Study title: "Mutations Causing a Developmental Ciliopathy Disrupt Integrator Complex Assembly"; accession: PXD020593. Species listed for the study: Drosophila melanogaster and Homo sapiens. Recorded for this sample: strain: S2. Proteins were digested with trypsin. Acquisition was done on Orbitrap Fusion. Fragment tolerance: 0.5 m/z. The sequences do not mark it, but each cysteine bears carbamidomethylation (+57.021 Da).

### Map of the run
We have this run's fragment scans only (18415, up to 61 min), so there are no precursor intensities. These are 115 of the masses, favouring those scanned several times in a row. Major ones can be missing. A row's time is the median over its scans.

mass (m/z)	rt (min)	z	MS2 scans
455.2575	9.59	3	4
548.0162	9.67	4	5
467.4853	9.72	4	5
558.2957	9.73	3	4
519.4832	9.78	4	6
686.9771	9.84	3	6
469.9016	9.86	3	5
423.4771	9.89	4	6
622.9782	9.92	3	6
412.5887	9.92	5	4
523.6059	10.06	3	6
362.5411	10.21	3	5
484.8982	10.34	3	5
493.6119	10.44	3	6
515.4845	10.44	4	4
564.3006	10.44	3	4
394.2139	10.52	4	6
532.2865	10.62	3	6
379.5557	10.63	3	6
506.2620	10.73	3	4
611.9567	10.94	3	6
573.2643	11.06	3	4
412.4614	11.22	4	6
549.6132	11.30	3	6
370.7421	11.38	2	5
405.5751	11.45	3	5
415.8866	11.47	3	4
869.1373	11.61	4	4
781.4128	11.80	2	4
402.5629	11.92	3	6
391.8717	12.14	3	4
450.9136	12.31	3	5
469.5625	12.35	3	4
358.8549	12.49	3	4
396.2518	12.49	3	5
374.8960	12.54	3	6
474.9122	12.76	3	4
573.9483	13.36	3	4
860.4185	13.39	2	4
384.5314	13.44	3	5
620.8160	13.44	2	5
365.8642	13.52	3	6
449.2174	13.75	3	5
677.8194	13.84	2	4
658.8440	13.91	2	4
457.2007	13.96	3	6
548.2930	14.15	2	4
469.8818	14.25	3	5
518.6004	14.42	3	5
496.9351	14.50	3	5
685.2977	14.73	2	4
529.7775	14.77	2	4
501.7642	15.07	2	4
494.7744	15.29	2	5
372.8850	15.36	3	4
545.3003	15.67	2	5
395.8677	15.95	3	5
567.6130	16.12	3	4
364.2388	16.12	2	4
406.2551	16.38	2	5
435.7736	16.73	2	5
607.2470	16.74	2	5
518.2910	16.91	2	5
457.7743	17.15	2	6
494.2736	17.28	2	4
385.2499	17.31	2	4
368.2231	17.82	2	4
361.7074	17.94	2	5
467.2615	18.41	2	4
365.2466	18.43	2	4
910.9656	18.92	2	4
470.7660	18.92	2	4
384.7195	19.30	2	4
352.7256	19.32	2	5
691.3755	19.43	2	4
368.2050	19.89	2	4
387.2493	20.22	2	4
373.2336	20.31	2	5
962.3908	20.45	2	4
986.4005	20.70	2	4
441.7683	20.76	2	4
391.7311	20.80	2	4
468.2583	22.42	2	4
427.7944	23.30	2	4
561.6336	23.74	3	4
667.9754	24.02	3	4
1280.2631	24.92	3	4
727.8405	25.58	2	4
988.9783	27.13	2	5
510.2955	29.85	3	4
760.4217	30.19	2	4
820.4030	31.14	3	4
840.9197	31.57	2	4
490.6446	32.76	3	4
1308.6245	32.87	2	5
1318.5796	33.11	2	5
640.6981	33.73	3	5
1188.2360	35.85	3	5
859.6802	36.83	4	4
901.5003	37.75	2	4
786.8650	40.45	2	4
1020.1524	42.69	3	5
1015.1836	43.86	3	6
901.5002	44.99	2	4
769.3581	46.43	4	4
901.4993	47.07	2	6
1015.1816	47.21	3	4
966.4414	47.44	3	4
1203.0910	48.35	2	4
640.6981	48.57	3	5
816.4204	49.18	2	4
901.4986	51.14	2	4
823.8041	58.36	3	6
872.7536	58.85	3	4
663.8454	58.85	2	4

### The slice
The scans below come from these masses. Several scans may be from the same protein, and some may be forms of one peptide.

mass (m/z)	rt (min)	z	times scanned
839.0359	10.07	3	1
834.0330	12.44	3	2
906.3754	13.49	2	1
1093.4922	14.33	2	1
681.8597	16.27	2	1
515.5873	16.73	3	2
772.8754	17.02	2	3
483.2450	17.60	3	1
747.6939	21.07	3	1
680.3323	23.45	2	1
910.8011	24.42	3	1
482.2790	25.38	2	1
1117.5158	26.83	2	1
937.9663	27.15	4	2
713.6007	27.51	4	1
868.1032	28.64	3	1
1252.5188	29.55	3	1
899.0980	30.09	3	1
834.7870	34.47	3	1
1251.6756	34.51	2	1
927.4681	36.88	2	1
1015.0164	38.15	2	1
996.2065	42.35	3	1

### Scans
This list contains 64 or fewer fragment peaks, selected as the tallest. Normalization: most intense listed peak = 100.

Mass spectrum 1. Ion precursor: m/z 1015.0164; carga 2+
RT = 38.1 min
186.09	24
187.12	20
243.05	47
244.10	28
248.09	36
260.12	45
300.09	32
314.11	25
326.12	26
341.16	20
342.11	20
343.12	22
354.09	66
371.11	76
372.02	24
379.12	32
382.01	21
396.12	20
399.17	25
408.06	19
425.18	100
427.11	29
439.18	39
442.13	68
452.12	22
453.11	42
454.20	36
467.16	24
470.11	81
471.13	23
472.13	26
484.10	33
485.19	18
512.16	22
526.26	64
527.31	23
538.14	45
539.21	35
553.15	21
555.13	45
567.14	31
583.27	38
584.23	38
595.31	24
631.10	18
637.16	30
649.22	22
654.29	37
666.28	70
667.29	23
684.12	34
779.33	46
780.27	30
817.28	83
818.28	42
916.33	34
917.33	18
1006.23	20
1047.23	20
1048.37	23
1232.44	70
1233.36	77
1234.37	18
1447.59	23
What it could be:
#1 AGGGQVLTIGQMVYQFMTK (secure)
What each peak is: y2 +TK 248.09, y3 +M 379.12, y4 +F 526.26, y5 +Q 654.29, y6 +Y 817.28, y7 +V 916.33, y10 +GQM 1232.44, b3 +AGG 186.09, b4 +G 243.05, b5 +Q 371.11, b6 +V 470.11, b7 +L 583.27, y5-NH3 637.16, b5-NH3 354.09, b6-H2O 452.12, b6-NH3 453.11, b8-H2O 666.28, a5 343.12, precursor-H2O^2 1006.23, b5 isotope 372.02, b6 isotope 471.13, y4 isotope 527.31, y6 isotope 818.28, y7 isotope 917.33

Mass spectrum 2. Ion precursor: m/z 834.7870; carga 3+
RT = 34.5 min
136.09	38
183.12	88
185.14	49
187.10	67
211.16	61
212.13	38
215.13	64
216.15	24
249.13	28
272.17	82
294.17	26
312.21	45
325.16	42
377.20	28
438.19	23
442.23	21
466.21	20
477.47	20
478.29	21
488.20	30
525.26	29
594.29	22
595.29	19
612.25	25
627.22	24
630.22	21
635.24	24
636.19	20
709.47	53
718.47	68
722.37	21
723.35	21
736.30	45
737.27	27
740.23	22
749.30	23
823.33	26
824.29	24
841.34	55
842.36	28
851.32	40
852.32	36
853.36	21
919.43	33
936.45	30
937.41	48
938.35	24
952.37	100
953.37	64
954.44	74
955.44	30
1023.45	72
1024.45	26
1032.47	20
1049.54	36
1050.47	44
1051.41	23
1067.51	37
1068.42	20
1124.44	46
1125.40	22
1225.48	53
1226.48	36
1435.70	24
What it could be:
#1 TLLNTSPNLLPITTATDTFNNLK (secure)
What each peak is: y4 488.20, y5 +F 635.24, y6 +T 736.30, y7 +D 851.32, y8 +T 952.37, y9 +A 1023.45, y10 +T 1124.44, y11 +T 1225.48, y13 +PI 1435.70, y13^2 718.47, b2 +TL 215.13, b4 +LN 442.23, b6 +TS 630.22, b8 +PN 841.34, b9 +L 954.44, b10 +L 1067.51, b14^2 740.23, b6-H2O 612.25, b8-H2O 823.33, b9-H2O 936.45, b10-H2O 1049.54, b10-NH3 1050.47, a2 187.10, y17^2 or b9-NH3 937.41, y6 isotope 737.27, b8 isotope 842.36, y8 isotope 953.37, b9 isotope 955.44, y9 isotope 1024.45, b10-NH3 isotope 1051.41, b10 isotope 1068.42, y10 isotope 1125.40, y11 isotope 1226.48

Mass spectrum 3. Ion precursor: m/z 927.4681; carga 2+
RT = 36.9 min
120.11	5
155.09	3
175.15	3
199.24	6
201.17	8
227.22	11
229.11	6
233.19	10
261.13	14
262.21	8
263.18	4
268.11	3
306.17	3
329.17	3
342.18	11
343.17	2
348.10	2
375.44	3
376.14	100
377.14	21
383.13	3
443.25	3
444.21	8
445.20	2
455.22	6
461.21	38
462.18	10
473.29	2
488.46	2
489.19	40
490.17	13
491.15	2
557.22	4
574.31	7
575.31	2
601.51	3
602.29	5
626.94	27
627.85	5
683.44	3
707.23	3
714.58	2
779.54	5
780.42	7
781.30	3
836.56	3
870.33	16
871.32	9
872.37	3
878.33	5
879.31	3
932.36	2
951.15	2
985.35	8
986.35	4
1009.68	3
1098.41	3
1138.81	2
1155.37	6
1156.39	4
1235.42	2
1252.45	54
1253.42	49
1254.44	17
What it could be:
#1 LFDIIPGLDYCQIMR (secure)
What each peak is: y1 +R 175.15, y2 +M 306.17, y5 +CQI 707.23, y6 +Y 870.33, y7 +D 985.35, y8 +L 1098.41, y9 +G 1155.37, y10 +P 1252.45, y10^2 626.94, y11^2 +I 683.44, b2 +LF 261.13, b3 +D 376.14, b4 +I 489.19, b5 +I 602.29, y10-NH3 1235.42, a2 233.19, a3 348.10, a4 461.21, a5 574.31, immonium F 120.11, b3 isotope 377.14, b4 isotope 490.17, y6 isotope 871.32, y7 isotope 986.35, y9 isotope 1156.39, y10 isotope 1253.42

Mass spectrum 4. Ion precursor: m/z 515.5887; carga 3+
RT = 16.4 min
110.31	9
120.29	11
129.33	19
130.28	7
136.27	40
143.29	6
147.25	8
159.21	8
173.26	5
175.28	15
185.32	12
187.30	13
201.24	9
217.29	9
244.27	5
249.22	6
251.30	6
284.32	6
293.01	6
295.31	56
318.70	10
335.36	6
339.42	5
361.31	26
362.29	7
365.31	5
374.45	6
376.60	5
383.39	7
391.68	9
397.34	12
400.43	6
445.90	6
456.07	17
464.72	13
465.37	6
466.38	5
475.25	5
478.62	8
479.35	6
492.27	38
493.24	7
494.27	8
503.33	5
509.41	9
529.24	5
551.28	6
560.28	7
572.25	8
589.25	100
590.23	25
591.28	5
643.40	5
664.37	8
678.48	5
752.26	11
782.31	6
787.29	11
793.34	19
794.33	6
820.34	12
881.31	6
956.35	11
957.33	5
What it could be:
#1 DKLHGLEYPMGER (secure)
What each peak is: y1 +R 175.28, y3 +GE 361.31, y4 +M 492.27, y5 +P 589.25, y5^2 295.31, y6 +Y 752.26, y6^2 376.60, y7 +E 881.31, b2 +DK 244.27, b4 +LH 494.27, b5 +G 551.28, b6 +L 664.37, b7 +E 793.34, b7^2 397.34, b8 +Y 956.35, b8^2 478.62, y4-NH3 475.25, y5-NH3 572.25, immonium Y 136.27, y3 isotope 362.29, y4 isotope 493.24, y5 isotope 590.23, b7 isotope 794.33, b8 isotope 957.33

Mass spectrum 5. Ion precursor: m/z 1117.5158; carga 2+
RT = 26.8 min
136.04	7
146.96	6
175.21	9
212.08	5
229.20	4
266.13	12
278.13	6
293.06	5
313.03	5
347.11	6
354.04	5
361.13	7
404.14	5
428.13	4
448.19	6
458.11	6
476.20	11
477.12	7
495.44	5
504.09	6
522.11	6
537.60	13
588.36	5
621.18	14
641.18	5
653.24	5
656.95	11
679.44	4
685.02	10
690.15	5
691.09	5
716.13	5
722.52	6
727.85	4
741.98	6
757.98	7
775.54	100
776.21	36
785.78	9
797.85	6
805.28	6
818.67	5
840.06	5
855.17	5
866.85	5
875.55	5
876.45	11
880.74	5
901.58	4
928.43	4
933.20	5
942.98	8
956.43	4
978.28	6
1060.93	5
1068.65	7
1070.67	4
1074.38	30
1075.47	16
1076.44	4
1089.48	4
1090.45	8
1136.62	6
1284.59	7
What it could be:
#1 GGYEDYPPAPLPPQMPYGER (secure)
What each peak is: y1 +R 175.21, y3 +GE 361.13, y5 +PY 621.18, y9 1074.38, y11 +PL 1284.59, y14^2 +PPA 775.54, b3 +GGY 278.13, b5 +ED 522.11, b6 +Y 685.02, b5-H2O 504.09, immonium Y 136.04, y9 isotope 1075.47

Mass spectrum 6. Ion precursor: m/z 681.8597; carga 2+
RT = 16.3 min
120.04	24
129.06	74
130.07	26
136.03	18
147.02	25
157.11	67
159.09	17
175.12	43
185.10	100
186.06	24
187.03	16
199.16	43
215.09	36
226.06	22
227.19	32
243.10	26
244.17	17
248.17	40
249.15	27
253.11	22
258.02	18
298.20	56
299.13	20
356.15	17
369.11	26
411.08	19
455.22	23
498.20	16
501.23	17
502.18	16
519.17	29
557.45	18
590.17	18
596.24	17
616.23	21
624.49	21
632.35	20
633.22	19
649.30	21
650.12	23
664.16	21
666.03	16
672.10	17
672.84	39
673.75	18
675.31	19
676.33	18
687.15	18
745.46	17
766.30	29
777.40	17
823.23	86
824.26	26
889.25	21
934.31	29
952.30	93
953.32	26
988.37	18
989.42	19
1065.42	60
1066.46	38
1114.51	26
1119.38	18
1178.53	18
What it could be:
#1 AIIIEGGTSTGDTK (secure)
What each peak is: y1 +K 147.02, y2 +T 248.17, y8 766.30, y9 +G 823.23, y10 +E 952.30, y11 +I 1065.42, y12 +I 1178.53, b2 +AI 185.10, b3 +I 298.20, y1-H2O 129.06, y6-H2O 590.17, y10-H2O 934.31, a2 157.11, precursor-H2O^2 672.84, y9 isotope 824.26, y10 isotope 953.32, y11 isotope 1066.46

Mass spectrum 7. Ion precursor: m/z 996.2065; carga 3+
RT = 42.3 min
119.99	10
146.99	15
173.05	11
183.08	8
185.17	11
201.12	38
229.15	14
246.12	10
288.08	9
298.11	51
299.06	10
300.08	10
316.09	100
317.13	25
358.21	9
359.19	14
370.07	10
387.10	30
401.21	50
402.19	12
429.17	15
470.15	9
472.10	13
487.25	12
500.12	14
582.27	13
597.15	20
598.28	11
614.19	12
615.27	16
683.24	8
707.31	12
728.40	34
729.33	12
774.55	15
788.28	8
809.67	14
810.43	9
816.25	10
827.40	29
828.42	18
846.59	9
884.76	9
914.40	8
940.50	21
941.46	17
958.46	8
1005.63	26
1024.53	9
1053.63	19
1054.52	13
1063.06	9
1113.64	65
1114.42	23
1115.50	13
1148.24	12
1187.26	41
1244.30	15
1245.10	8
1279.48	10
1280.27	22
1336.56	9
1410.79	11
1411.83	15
What it could be:
#1 LSDIANFTDNGQHYPLFLLVLQQLVK (secure)
What each peak is: y1 +K 146.99, y2 +V 246.12, y3 +L 359.19, y4 +Q 487.25, y5 +Q 615.27, y6 +L 728.40, y7 +V 827.40, y8 +L 940.50, y9 +L 1053.63, y12 +PLF 1410.79, y17^2 1005.63, y18^2 +D 1063.06, y19^2 +T 1113.64, y20^2 +F 1187.26, y21^2 +N 1244.30, y22^2 +A 1279.48, b2 +LS 201.12, b3 +D 316.09, b4 +I 429.17, b5 +A 500.12, b6 +N 614.19, b13^2 707.31, b2-H2O 183.08, b3-H2O 298.11, b25-H2O^2 1411.83, a2 173.05, a3 288.08, a4 401.21, b17-H2O^2 or y25^3 958.46, immonium F 119.99, y6 isotope 729.33, y7 isotope 828.42, y9 isotope 1054.52

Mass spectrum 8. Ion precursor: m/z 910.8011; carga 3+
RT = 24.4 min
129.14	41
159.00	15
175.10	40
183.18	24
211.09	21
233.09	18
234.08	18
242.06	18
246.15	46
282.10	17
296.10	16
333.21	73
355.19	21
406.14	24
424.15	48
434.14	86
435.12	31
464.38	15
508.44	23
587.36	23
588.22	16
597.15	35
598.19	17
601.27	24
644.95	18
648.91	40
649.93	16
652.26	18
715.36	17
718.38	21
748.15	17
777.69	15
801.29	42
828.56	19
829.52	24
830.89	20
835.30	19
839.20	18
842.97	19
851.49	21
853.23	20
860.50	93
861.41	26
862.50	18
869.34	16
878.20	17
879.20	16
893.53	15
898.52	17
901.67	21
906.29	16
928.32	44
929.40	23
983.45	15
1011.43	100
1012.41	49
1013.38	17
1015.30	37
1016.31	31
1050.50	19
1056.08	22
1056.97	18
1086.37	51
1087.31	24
What it could be:
#1 KDAICNVPLPPTQPLASPDDQVAQR (probable)
What each peak is: y1 +R 175.10, y5 601.27, y8 +PDD 928.32, y9 +S 1015.30, y10 +A 1086.37, y12^2 +PL 648.91, y16^2 860.50, b7 801.29, b9 +PL 1011.43, y16-H2O^2 851.49, b12-H2O^2 644.95, a9 983.45, y8 isotope 929.40, b9 isotope 1012.41, y10 isotope 1087.31

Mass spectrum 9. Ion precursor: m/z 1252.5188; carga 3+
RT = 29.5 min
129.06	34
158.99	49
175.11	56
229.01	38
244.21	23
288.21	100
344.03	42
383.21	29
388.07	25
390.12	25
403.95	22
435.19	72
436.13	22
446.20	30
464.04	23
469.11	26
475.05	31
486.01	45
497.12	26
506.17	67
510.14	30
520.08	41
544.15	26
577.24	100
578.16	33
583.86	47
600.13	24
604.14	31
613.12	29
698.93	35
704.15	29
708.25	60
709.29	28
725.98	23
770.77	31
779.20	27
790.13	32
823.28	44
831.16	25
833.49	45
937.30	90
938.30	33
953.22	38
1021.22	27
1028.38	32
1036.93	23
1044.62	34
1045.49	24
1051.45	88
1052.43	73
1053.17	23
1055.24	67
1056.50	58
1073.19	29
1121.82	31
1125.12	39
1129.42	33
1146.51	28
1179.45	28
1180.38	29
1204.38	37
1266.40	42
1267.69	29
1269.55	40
What it could be:
#1 GNSNFN[+0.9840]GGGSSSGGGGSNSYNNDWNVSQNNDMAAFLR isolated at M+1 (outside chance)
#2 GNSNFNGGGSSSGGGGSNSYN[+0.9840]NDWNVSQNNDMAAFLR isolated at M+1 (outside chance)
#3 GNSNFNGGGSSSGGGGSNSYNN[+0.9840]DWNVSQNNDMAAFLR isolated at M+1 (outside chance)
#4 GNSNFNGGGSSSGGGGSN[+0.9840]SYNNDWNVSQNNDMAAFLR isolated at M+1 (outside chance)
What each peak is for the first candidate: y1 +R 175.11, y2 +L 288.21, y3 +F 435.19, y4 +A 506.17, y5 +A 577.24, y6 +M 708.25, y7 +D 823.28, y8 +N 937.30, y8^2 469.11, y9 +N 1051.45, y10 +Q 1179.45, y11 +S 1266.40, y14^2 +WNV 833.49, b5 520.08, immonium W 158.99, y3 isotope 436.13, y5 isotope 578.16, y6 isotope 709.29, y8 isotope 938.30, y9 isotope 1052.43

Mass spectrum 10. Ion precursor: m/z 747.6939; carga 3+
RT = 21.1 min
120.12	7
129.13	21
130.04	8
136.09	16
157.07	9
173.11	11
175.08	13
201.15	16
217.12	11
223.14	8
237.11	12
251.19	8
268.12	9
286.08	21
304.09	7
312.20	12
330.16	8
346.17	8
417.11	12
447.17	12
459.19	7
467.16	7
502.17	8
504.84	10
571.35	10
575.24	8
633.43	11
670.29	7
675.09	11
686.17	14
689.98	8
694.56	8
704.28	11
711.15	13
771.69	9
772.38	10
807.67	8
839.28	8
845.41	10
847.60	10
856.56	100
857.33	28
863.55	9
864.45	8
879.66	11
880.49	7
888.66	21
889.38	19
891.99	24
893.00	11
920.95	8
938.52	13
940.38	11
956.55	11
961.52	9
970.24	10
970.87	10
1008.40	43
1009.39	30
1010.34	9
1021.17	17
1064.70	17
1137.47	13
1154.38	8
What it could be:
#1 LSEEAPSFDKEPSNSSTFLR (secure)
What each peak is: y1 +R 175.08, y9 1008.40, y9^2 504.84, y10 +E 1137.47, y11^2 +K 633.43, y14^2 +SFD 807.67, y15^2 +P 856.56, y15^3 571.35, y16^2 +A 891.99, y17^2 +E 956.55, y18^2 +E 1021.17, y19^2 +S 1064.70, b2 +LS 201.15, b3 +E 330.16, b4 +E 459.19, y1-H2O 157.07, a2 173.11, a5 502.17, b3-H2O or y5^2 312.20, immonium F 120.12, y9 isotope 1009.39

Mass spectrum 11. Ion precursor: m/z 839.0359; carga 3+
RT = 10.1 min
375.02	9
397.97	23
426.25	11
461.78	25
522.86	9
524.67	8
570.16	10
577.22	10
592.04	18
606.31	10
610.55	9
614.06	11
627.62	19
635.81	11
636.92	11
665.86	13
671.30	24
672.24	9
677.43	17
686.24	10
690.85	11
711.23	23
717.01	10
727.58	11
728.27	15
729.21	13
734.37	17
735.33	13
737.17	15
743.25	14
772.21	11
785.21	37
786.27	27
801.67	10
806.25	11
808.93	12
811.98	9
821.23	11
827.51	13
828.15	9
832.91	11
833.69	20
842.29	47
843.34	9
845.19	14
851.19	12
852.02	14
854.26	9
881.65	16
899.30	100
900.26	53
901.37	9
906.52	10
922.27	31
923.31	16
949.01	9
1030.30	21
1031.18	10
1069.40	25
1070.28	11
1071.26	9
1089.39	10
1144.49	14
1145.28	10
What it could be:
#1 SGPRPGGGAGGAM[+15.9949]NSTNMGGGGGGGGGGGPR (secure)
What each peak is: y9 671.30, y10 +G 728.27, y11 +G 785.21, y12 +G 842.29, y13 +G 899.30, y14 +M 1030.30, y15 +N 1144.49, b9 737.17, b12 +GGA 922.27, b12^2 461.78, b13 +M[+15.9949] 1069.40, b15^2 +NS 635.81, b16^2 +T 686.24, b17^2 +N 743.25, b18^2 +M 808.93, y10-NH3 711.23, y9 isotope 672.24, y12 isotope 843.34, y13 isotope 900.26, b12 isotope 923.31, y14 isotope 1031.18, b13 isotope 1070.28

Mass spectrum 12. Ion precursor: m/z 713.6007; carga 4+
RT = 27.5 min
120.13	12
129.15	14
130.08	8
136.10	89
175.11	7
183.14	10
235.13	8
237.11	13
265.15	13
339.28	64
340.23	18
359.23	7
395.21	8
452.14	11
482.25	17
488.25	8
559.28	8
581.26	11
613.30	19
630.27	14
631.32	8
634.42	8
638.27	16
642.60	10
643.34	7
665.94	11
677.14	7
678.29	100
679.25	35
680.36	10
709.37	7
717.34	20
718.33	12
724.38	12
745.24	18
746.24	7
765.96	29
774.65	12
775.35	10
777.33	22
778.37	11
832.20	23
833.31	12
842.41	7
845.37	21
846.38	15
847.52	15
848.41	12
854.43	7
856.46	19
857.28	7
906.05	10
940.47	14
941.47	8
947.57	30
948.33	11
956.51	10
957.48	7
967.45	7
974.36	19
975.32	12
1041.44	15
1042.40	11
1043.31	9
What it could be:
#1 RNDDEDSPNKLYTYVTYVPVSTFK (secure)
What each peak is: y3 +TFK 395.21, y4 +S 482.25, y5 +V 581.26, y6 +P 678.29, y7 +V 777.33, y8 +Y 940.47, y9 +T 1041.44, b5 630.27, b6 +D 745.24, b7 +S 832.20, b12^2 724.38, b14^2 +TY 856.46, b15^2 +V 906.05, b16^2 +T 956.51, b13-H2O^2 765.96, b16-H2O^2 947.57, y13-H2O^2 or b13^2 775.35, precursor-H2O^4 709.37, immonium F 120.13, immonium Y 136.10, b5 isotope 631.32, y6 isotope 679.25, b6 isotope 746.24, y7 isotope 778.37, b7 isotope 833.31, y8 isotope 941.47, y9 isotope 1042.40

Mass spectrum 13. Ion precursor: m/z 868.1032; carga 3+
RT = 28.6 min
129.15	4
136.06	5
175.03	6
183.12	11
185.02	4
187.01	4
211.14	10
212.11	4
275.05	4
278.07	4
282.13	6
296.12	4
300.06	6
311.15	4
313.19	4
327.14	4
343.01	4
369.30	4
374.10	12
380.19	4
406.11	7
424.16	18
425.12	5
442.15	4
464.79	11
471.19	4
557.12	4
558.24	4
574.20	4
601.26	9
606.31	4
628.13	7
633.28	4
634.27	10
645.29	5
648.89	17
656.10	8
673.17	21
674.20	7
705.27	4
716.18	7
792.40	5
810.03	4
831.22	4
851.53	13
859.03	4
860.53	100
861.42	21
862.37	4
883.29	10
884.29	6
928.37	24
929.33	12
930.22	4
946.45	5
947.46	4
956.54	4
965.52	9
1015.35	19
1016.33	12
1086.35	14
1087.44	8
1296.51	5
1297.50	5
Compared with scan 8, this peptide measures about 128.09 Da lighter. Recurring here: scan 8's y1, y5, y8, y9, y10, y12^2 and y16^2. Moved by the same mass: that scan's b7 to 673.17 (b6 here), b9 to 883.29 (b8 here).
What it could be:
#1 DAICNVPLPPTQPLASPDDQVAQR (secure)
What each peak is: y1 +R 175.03, y3 +AQ 374.10, y5 +QV 601.26, y6 +D 716.18, y7 +D 831.22, y8 +P 928.37, y8^2 464.79, y9 +S 1015.35, y10 +A 1086.35, y12 +PL 1296.51, y12^2 648.89, y16^2 860.53, y18^2 +PL 965.52, b2 +DA 187.01, b3 +I 300.06, b5 +CN 574.20, b6 +V 673.17, b8 +PL 883.29, y16-H2O^2 851.53, b5-NH3 557.12, b6 isotope 674.20, b8 isotope 884.29, y8 isotope 929.33, y9 isotope 1016.33, y10 isotope 1087.44, y12 isotope 1297.50

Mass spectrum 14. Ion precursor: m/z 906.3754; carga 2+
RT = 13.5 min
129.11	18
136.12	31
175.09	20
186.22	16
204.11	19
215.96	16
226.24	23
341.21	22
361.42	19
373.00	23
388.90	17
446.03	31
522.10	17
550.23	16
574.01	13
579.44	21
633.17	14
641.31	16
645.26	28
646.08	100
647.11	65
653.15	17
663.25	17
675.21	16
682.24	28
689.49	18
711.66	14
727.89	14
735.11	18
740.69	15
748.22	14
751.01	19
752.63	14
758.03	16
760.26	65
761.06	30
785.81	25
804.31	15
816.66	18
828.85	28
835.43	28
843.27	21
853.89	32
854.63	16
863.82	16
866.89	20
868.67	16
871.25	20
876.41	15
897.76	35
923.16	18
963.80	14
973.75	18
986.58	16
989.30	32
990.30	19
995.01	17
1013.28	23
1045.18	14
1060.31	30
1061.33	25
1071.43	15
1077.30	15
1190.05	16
What it could be:
#1 ENYGQCATQNPQMDR (probable)
What each peak is: y1 +R 175.09, y5 646.08, y6 +N 760.26, y8 +TQ 989.30, y9 +A 1060.31, y7-NH3 871.25, b3-H2O 388.90, b4-H2O 446.03, b5-H2O 574.01, b6-NH3 735.11, a2 215.96, immonium Y 136.12, y6 isotope 761.06, y8 isotope 990.30, y9 isotope 1061.33

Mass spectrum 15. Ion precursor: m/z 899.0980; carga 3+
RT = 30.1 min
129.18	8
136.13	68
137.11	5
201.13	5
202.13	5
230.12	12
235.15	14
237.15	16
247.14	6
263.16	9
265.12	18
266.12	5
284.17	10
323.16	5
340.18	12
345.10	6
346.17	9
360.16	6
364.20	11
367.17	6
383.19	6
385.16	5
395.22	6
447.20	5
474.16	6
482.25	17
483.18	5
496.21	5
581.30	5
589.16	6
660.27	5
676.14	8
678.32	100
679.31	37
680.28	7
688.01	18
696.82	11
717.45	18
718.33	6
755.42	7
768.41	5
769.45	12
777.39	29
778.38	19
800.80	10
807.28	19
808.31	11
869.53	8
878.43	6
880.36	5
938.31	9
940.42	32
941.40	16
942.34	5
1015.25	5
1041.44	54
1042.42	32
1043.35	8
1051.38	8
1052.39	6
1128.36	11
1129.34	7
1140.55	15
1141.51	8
Compared with scan 12, the neutral mass is about 156.10 Da lighter. Shared peaks include that scan's y3, y4, y5, y6, y7, y8 and y9. Moved by the same mass, divided by the ion's charge: that scan's b5 to 474.16 (b4 here), b6 to 589.16 (b5 here), b7 to 676.14 (b6 here), b16^2 to 878.43 (b15^2 here).
What it could be:
#1 NDDEDSPNKLYTYVTYVPVSTFK (secure)
What each peak is: y3 +TFK 395.22, y4 +S 482.25, y5 +V 581.30, y6 +P 678.32, y6^2 340.18, y7 +V 777.39, y8 +Y 940.42, y9 +T 1041.44, y10 +V 1140.55, b2 +ND 230.12, b3 +D 345.10, b4 +E 474.16, b5 +D 589.16, b6 +S 676.14, b9 +PNK 1015.25, b10 +L 1128.36, b12^2 +YT 696.82, b15^2 +YVT 878.43, y6-H2O 660.27, b13-H2O^2 769.45, b15-H2O^2 869.53, immonium Y 136.13, y4 isotope 483.18, y6 isotope 679.31, y8 isotope 941.40, y9 isotope 1042.42, b10 isotope 1129.34, y10 isotope 1141.51

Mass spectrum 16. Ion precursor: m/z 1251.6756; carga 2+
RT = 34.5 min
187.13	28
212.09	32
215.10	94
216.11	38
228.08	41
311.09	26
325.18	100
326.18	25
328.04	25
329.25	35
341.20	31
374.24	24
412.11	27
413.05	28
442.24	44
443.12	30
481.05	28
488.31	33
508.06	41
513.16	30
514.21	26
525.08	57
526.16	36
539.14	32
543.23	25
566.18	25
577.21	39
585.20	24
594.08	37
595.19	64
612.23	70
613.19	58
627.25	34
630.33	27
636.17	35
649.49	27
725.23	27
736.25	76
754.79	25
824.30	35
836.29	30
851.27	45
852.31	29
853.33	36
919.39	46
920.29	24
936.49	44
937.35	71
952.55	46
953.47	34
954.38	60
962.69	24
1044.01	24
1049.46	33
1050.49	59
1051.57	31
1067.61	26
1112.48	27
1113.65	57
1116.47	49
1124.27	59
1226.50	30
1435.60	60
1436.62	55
Same neutral mass as scan 2, at another charge and at about the same time. The peaks in common include that scan's b9, b10, y4, y6, y7, y8, y10 and y13.
What it could be:
#1 TLLNTSPNLLPITTATDTFNNLK (secure)
What each peak is: y3 +NLK 374.24, y4 +N 488.31, y6 +TF 736.25, y7 +D 851.27, y8 +T 952.55, y10 +TA 1124.27, y13 +PIT 1435.60, b2 +TL 215.10, b3 +L 328.04, b4 +N 442.24, b5 +T 543.23, b6 +S 630.33, b9 +PNL 954.38, b10 +L 1067.61, b3-NH3 311.09, b5-H2O 525.08, b6-H2O 612.23, b8-NH3 824.30, b9-H2O 936.49, b10-H2O 1049.46, b10-NH3 1050.49, a2 187.13, b9-NH3 or y17^2 937.35, y7 isotope 852.31, y8 isotope 953.47, b10-NH3 isotope 1051.57, y13 isotope 1436.62

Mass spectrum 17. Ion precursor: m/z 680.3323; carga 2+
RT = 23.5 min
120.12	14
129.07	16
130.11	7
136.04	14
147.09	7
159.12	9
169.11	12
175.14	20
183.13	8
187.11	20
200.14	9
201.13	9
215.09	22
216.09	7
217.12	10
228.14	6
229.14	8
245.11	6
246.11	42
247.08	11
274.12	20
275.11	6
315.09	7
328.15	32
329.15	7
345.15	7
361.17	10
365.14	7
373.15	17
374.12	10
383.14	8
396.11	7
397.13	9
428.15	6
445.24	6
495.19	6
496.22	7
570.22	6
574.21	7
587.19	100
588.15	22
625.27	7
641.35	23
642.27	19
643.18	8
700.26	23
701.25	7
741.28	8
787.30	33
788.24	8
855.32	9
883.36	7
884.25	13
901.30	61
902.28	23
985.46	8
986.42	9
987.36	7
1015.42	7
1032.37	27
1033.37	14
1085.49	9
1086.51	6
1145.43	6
What it could be:
#1 VDLMNSLPEADR (probable)
#2 VDLMNSLPEDAR (outside chance)
What each peak is for the first candidate: y1 +R 175.14, y3 +AD 361.17, y5 +PE 587.19, y6 +L 700.26, y7 +S 787.30, y8 +N 901.30, y9 +M 1032.37, y10 +L 1145.43, b2 +VD 215.09, b3 +L 328.15, y5-NH3 570.22, y8-H2O 883.36, y8-NH3 884.25, y9-NH3 1015.42, a2 187.11, y5 isotope 588.15, y6 isotope 701.25, y7 isotope 788.24, y8 isotope 902.28, y9 isotope 1033.37

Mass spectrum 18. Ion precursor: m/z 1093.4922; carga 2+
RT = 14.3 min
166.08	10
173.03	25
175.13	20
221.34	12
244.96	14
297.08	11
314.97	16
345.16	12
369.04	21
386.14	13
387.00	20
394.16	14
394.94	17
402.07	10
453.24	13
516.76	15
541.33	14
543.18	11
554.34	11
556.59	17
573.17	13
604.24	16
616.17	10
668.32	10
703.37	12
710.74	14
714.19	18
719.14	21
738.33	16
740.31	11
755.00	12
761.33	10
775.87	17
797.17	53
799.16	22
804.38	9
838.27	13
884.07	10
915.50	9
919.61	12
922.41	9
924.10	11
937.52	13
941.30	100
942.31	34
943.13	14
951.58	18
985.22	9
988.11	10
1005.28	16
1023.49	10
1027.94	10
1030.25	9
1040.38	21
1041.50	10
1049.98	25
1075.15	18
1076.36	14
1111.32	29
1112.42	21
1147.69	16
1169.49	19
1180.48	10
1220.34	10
What it could be:
#1 SINSN[+0.9840]SVGGGGSGAVGSGSGGSNYR (probable)
What each peak is: y1 +R 175.13, y7 740.31, y8 +G 797.17, y10 +GS 941.30, y11 +V 1040.38, y12 +A 1111.32, y24^2 1049.98, b3 +SIN 314.97, b4 +S 402.07, b6 +N[+0.9840]S 604.24, b7 +V 703.37, b13 1075.15, b3-H2O 297.08, b9-H2O 799.16, a2 173.03, y10 isotope 942.31, y11 isotope 1041.50, y12 isotope 1112.42

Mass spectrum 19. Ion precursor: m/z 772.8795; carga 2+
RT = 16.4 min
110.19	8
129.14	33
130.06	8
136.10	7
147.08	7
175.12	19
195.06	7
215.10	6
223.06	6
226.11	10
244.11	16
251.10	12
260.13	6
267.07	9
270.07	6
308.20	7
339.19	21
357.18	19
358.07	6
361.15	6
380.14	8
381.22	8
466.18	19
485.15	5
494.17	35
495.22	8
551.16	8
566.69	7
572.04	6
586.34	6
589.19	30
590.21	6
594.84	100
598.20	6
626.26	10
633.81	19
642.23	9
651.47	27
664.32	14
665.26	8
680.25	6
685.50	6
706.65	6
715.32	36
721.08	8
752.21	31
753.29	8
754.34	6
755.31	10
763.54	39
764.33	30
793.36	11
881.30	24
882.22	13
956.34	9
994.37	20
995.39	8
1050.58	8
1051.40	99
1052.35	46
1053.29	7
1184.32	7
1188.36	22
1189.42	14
The same neutral mass as scan 4, at another charge and at about the same time. Shared peaks include that scan's b6, b7, b8, y1, y3, y5, y6 and y7.
What it could be:
#1 DKLHGLEYPMGER (secure)
What each peak is: y1 +R 175.12, y3 +GE 361.15, y5 +PM 589.19, y6 +Y 752.21, y7 +E 881.30, y8 +L 994.37, y9 +G 1051.40, y10 +H 1188.36, y10^2 594.84, y11^2 +L 651.47, y12^2 +K 715.32, b2 +DK 244.11, b3 +L 357.18, b4 +H 494.17, b5 +G 551.16, b6 +L 664.32, b7 +E 793.36, b8 +Y 956.34, y11-H2O^2 642.23, b2-H2O 226.11, b3-H2O 339.19, a4 466.18, precursor-H2O^2 763.54, immonium Y 136.10, b3 isotope 358.07, b4 isotope 495.22, y5 isotope 590.21, b6 isotope 665.26, y6 isotope 753.29, y7 isotope 882.22, y8 isotope 995.39, y9 isotope 1052.35, y10 isotope 1189.42

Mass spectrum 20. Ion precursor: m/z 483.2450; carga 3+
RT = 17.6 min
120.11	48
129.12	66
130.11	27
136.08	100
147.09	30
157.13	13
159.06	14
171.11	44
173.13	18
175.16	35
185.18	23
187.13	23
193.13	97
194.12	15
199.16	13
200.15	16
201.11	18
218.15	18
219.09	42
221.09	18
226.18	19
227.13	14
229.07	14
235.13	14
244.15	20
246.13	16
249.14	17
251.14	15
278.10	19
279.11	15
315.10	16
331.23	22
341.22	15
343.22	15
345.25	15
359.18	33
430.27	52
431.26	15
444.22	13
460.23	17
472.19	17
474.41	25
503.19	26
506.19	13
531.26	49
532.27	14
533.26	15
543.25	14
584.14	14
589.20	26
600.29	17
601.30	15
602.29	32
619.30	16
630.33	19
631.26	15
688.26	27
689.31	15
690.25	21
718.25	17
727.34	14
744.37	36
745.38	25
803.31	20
What it could be:
#1 DMDKVEQATALAR (secure)
What each peak is: y1 +R 175.16, y2 +A 246.13, y3 +L 359.18, y4 +A 430.27, y5 +T 531.26, y6 +A 602.29, b5 589.20, b6 +E 718.25, y3-H2O 341.22, a2 219.09, y2-NH3 or b2-H2O 229.07, y4 isotope 431.26, y5 isotope 532.27

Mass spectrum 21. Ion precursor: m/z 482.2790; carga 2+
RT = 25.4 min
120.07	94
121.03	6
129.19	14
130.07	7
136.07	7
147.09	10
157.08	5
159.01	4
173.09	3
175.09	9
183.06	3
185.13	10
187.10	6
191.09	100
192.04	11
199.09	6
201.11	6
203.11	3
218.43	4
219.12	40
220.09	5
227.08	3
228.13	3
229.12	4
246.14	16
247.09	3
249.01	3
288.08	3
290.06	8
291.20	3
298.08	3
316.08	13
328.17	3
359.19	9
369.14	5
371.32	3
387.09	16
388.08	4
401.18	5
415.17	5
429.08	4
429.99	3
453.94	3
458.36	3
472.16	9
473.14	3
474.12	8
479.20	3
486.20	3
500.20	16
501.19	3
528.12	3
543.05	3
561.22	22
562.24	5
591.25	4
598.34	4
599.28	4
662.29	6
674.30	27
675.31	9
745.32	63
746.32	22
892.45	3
What it could be:
#1 AFALSDIVK (secure)
What each peak is: y1 +K 147.09, y2 +V 246.14, y3 +I 359.19, y4 +D 474.12, y5 +S 561.22, y6 +L 674.30, y7 +A 745.32, y8 +F 892.45, b2 +AF 219.12, b3 +A 290.06, y2-H2O 228.13, y2-NH3 229.12, b2-H2O 201.11, b5-H2O 472.16, a2 191.09, immonium F 120.07, b5-H2O isotope 473.14, y5 isotope 562.24, y6 isotope 675.31, y7 isotope 746.32

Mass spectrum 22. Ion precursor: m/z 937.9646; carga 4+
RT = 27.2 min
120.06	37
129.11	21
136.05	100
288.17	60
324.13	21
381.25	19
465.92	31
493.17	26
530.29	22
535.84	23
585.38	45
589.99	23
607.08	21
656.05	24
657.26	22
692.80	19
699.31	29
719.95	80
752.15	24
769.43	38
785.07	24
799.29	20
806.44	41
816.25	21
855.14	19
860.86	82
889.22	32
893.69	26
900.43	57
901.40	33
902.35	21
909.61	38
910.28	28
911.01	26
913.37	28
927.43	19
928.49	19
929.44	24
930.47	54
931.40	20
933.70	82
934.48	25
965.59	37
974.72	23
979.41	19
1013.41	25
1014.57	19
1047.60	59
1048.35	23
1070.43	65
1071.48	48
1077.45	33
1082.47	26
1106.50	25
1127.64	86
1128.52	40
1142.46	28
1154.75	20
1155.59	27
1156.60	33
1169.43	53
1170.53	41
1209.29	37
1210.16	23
What it could be: none found

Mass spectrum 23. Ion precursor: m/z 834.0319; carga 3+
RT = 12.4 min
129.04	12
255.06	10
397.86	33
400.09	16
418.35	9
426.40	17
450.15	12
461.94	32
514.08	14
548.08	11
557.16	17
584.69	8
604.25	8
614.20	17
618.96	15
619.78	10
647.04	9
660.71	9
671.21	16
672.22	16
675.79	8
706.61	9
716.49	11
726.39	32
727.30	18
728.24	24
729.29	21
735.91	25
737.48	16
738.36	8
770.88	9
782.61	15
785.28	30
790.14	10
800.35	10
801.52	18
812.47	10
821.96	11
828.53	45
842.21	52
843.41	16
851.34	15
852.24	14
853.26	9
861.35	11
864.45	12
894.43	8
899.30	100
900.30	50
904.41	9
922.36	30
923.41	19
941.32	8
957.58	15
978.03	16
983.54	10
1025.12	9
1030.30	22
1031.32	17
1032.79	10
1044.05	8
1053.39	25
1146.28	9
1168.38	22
Relative to scan 11, the neutral mass is about 15.01 Da lighter. The peaks in common include scan 11's b12, b12^2, y9, y10, y11, y12, y13 and y14. Moved by the same mass, divided by the ion's charge: scan 11's b17^2 to 735.91, b18^2 to 801.52.
What it could be:
#1 SGPRPGGGAGGAMN[+0.9840]STNMGGGGGGGGGGGPR (favoured)
#2 SGPRPGGGAGGAMNSTN[+0.9840]MGGGGGGGGGGGPR (outside chance)
What each peak is for the first candidate: y7 557.16, y8 +G 614.20, y9 +G 671.21, y10 +G 728.24, y11 +G 785.28, y12 +G 842.21, y13 +G 899.30, y13^2 450.15, y14 +M 1030.30, b10^2 397.86, b11 +G 851.34, b11^2 426.40, b12 +A 922.36, b12^2 461.94, b13 +M 1053.39, b14 +N[+0.9840] 1168.38, b14^2 584.69, b17^2 +STN 735.91, b18^2 +M 801.52, y2-NH3 255.06, y12 isotope 843.41, y13 isotope 900.30, b12 isotope 923.41, y14 isotope 1031.32

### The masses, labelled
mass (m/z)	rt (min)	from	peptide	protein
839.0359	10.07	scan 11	SGPRPGGGAGGAM[+15.9949]NSTNMGGGGGGGGGGGPR	nonA
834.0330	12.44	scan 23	SGPRPGGGAGGAMN[+0.9840]STNMGGGGGGGGGGGPR (site uncertain)	nonA
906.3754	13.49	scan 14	ENYGQCATQNPQMDR	Cph
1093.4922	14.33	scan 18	SINSN[+0.9840]SVGGGGSGAVGSGSGGSNYR	dNAT1
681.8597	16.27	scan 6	AIIIEGGTSTGDTK	dNAT1
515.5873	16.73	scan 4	DKLHGLEYPMGER	RE70333p (Q9VZE4)
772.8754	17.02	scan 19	DKLHGLEYPMGER	RE70333p (Q9VZE4)
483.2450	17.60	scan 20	DMDKVEQATALAR	LP07727p (Q7K0K1)
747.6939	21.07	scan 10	LSEEAPSFDKEPSNSSTFLR	dNAT1
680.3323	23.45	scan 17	VDLMNSLPEADR	dNAT1
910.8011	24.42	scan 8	KDAICNVPLPPTQPLASPDDQVAQR	RE70333p (Q9VZE4)
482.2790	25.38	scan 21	AFALSDIVK	Cph
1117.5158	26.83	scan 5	GGYEDYPPAPLPPQMPYGER	Pre-mRNA-splicing factor 38 (Q9VYE9)
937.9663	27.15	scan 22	unknown	-
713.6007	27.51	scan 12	RNDDEDSPNKLYTYVTYVPVSTFK	RpL31
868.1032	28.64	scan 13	DAICNVPLPPTQPLASPDDQVAQR	RE70333p (Q9VZE4)
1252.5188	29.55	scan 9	GNSNFN[+0.9840]GGGSSSGGGGSNSYNNDWNVSQNNDMAAFLR isolated at M+1 (only a guess)	RE70333p (Q9VZE4), if the peptide is right
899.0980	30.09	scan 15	NDDEDSPNKLYTYVTYVPVSTFK	RpL31
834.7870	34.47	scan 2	TLLNTSPNLLPITTATDTFNNLK	dNAT1
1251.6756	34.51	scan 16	TLLNTSPNLLPITTATDTFNNLK	dNAT1
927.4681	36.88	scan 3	LFDIIPGLDYCQIMR	RE70333p (Q9VZE4)
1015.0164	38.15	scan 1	AGGGQVLTIGQMVYQFMTK	Pre-mRNA-splicing factor 38 (Q9VYE9)
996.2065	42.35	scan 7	LSDIANFTDNGQHYPLFLLVLQQLVK	dNAT1

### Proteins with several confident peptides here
- Scans 1 and 5: 2 peptides of Pre-mRNA-splicing factor 38 (Dmel\CG1622, Q9VYE9). These scans cover residues 169-187 and 302-321 of its 398 residues.
- Scans 2, 6, 7, 10, 16, 17 and 18: 6 peptides of Eukaryotic translation initiation factor 4 gamma 2 (dNAT1, Q5KTT4). These scans cover residues 81-94, 149-171, 327-351, 617-636, 1282-1307 and 1323-1334 of its 1526 residues.
- Scans 3, 4, 8, 13 and 19: 4 peptides of RE70333p (cg1316, Q9VZE4). These scans cover residues 285-299, 323-335 and 359-383 of its 470 residues. Scan 9 may belong here too.
- Scans 12 and 15: 2 peptides of Large ribosomal subunit protein eL31 (RpL31, Q9V597). These scans cover residues 89-112 of its 124 residues.
- Scans 14 and 21: 2 peptides of Chronophage, isoform K (Cph, A0A499JF18). These scans cover residues 42-50 and 62-76 of its 1254 residues.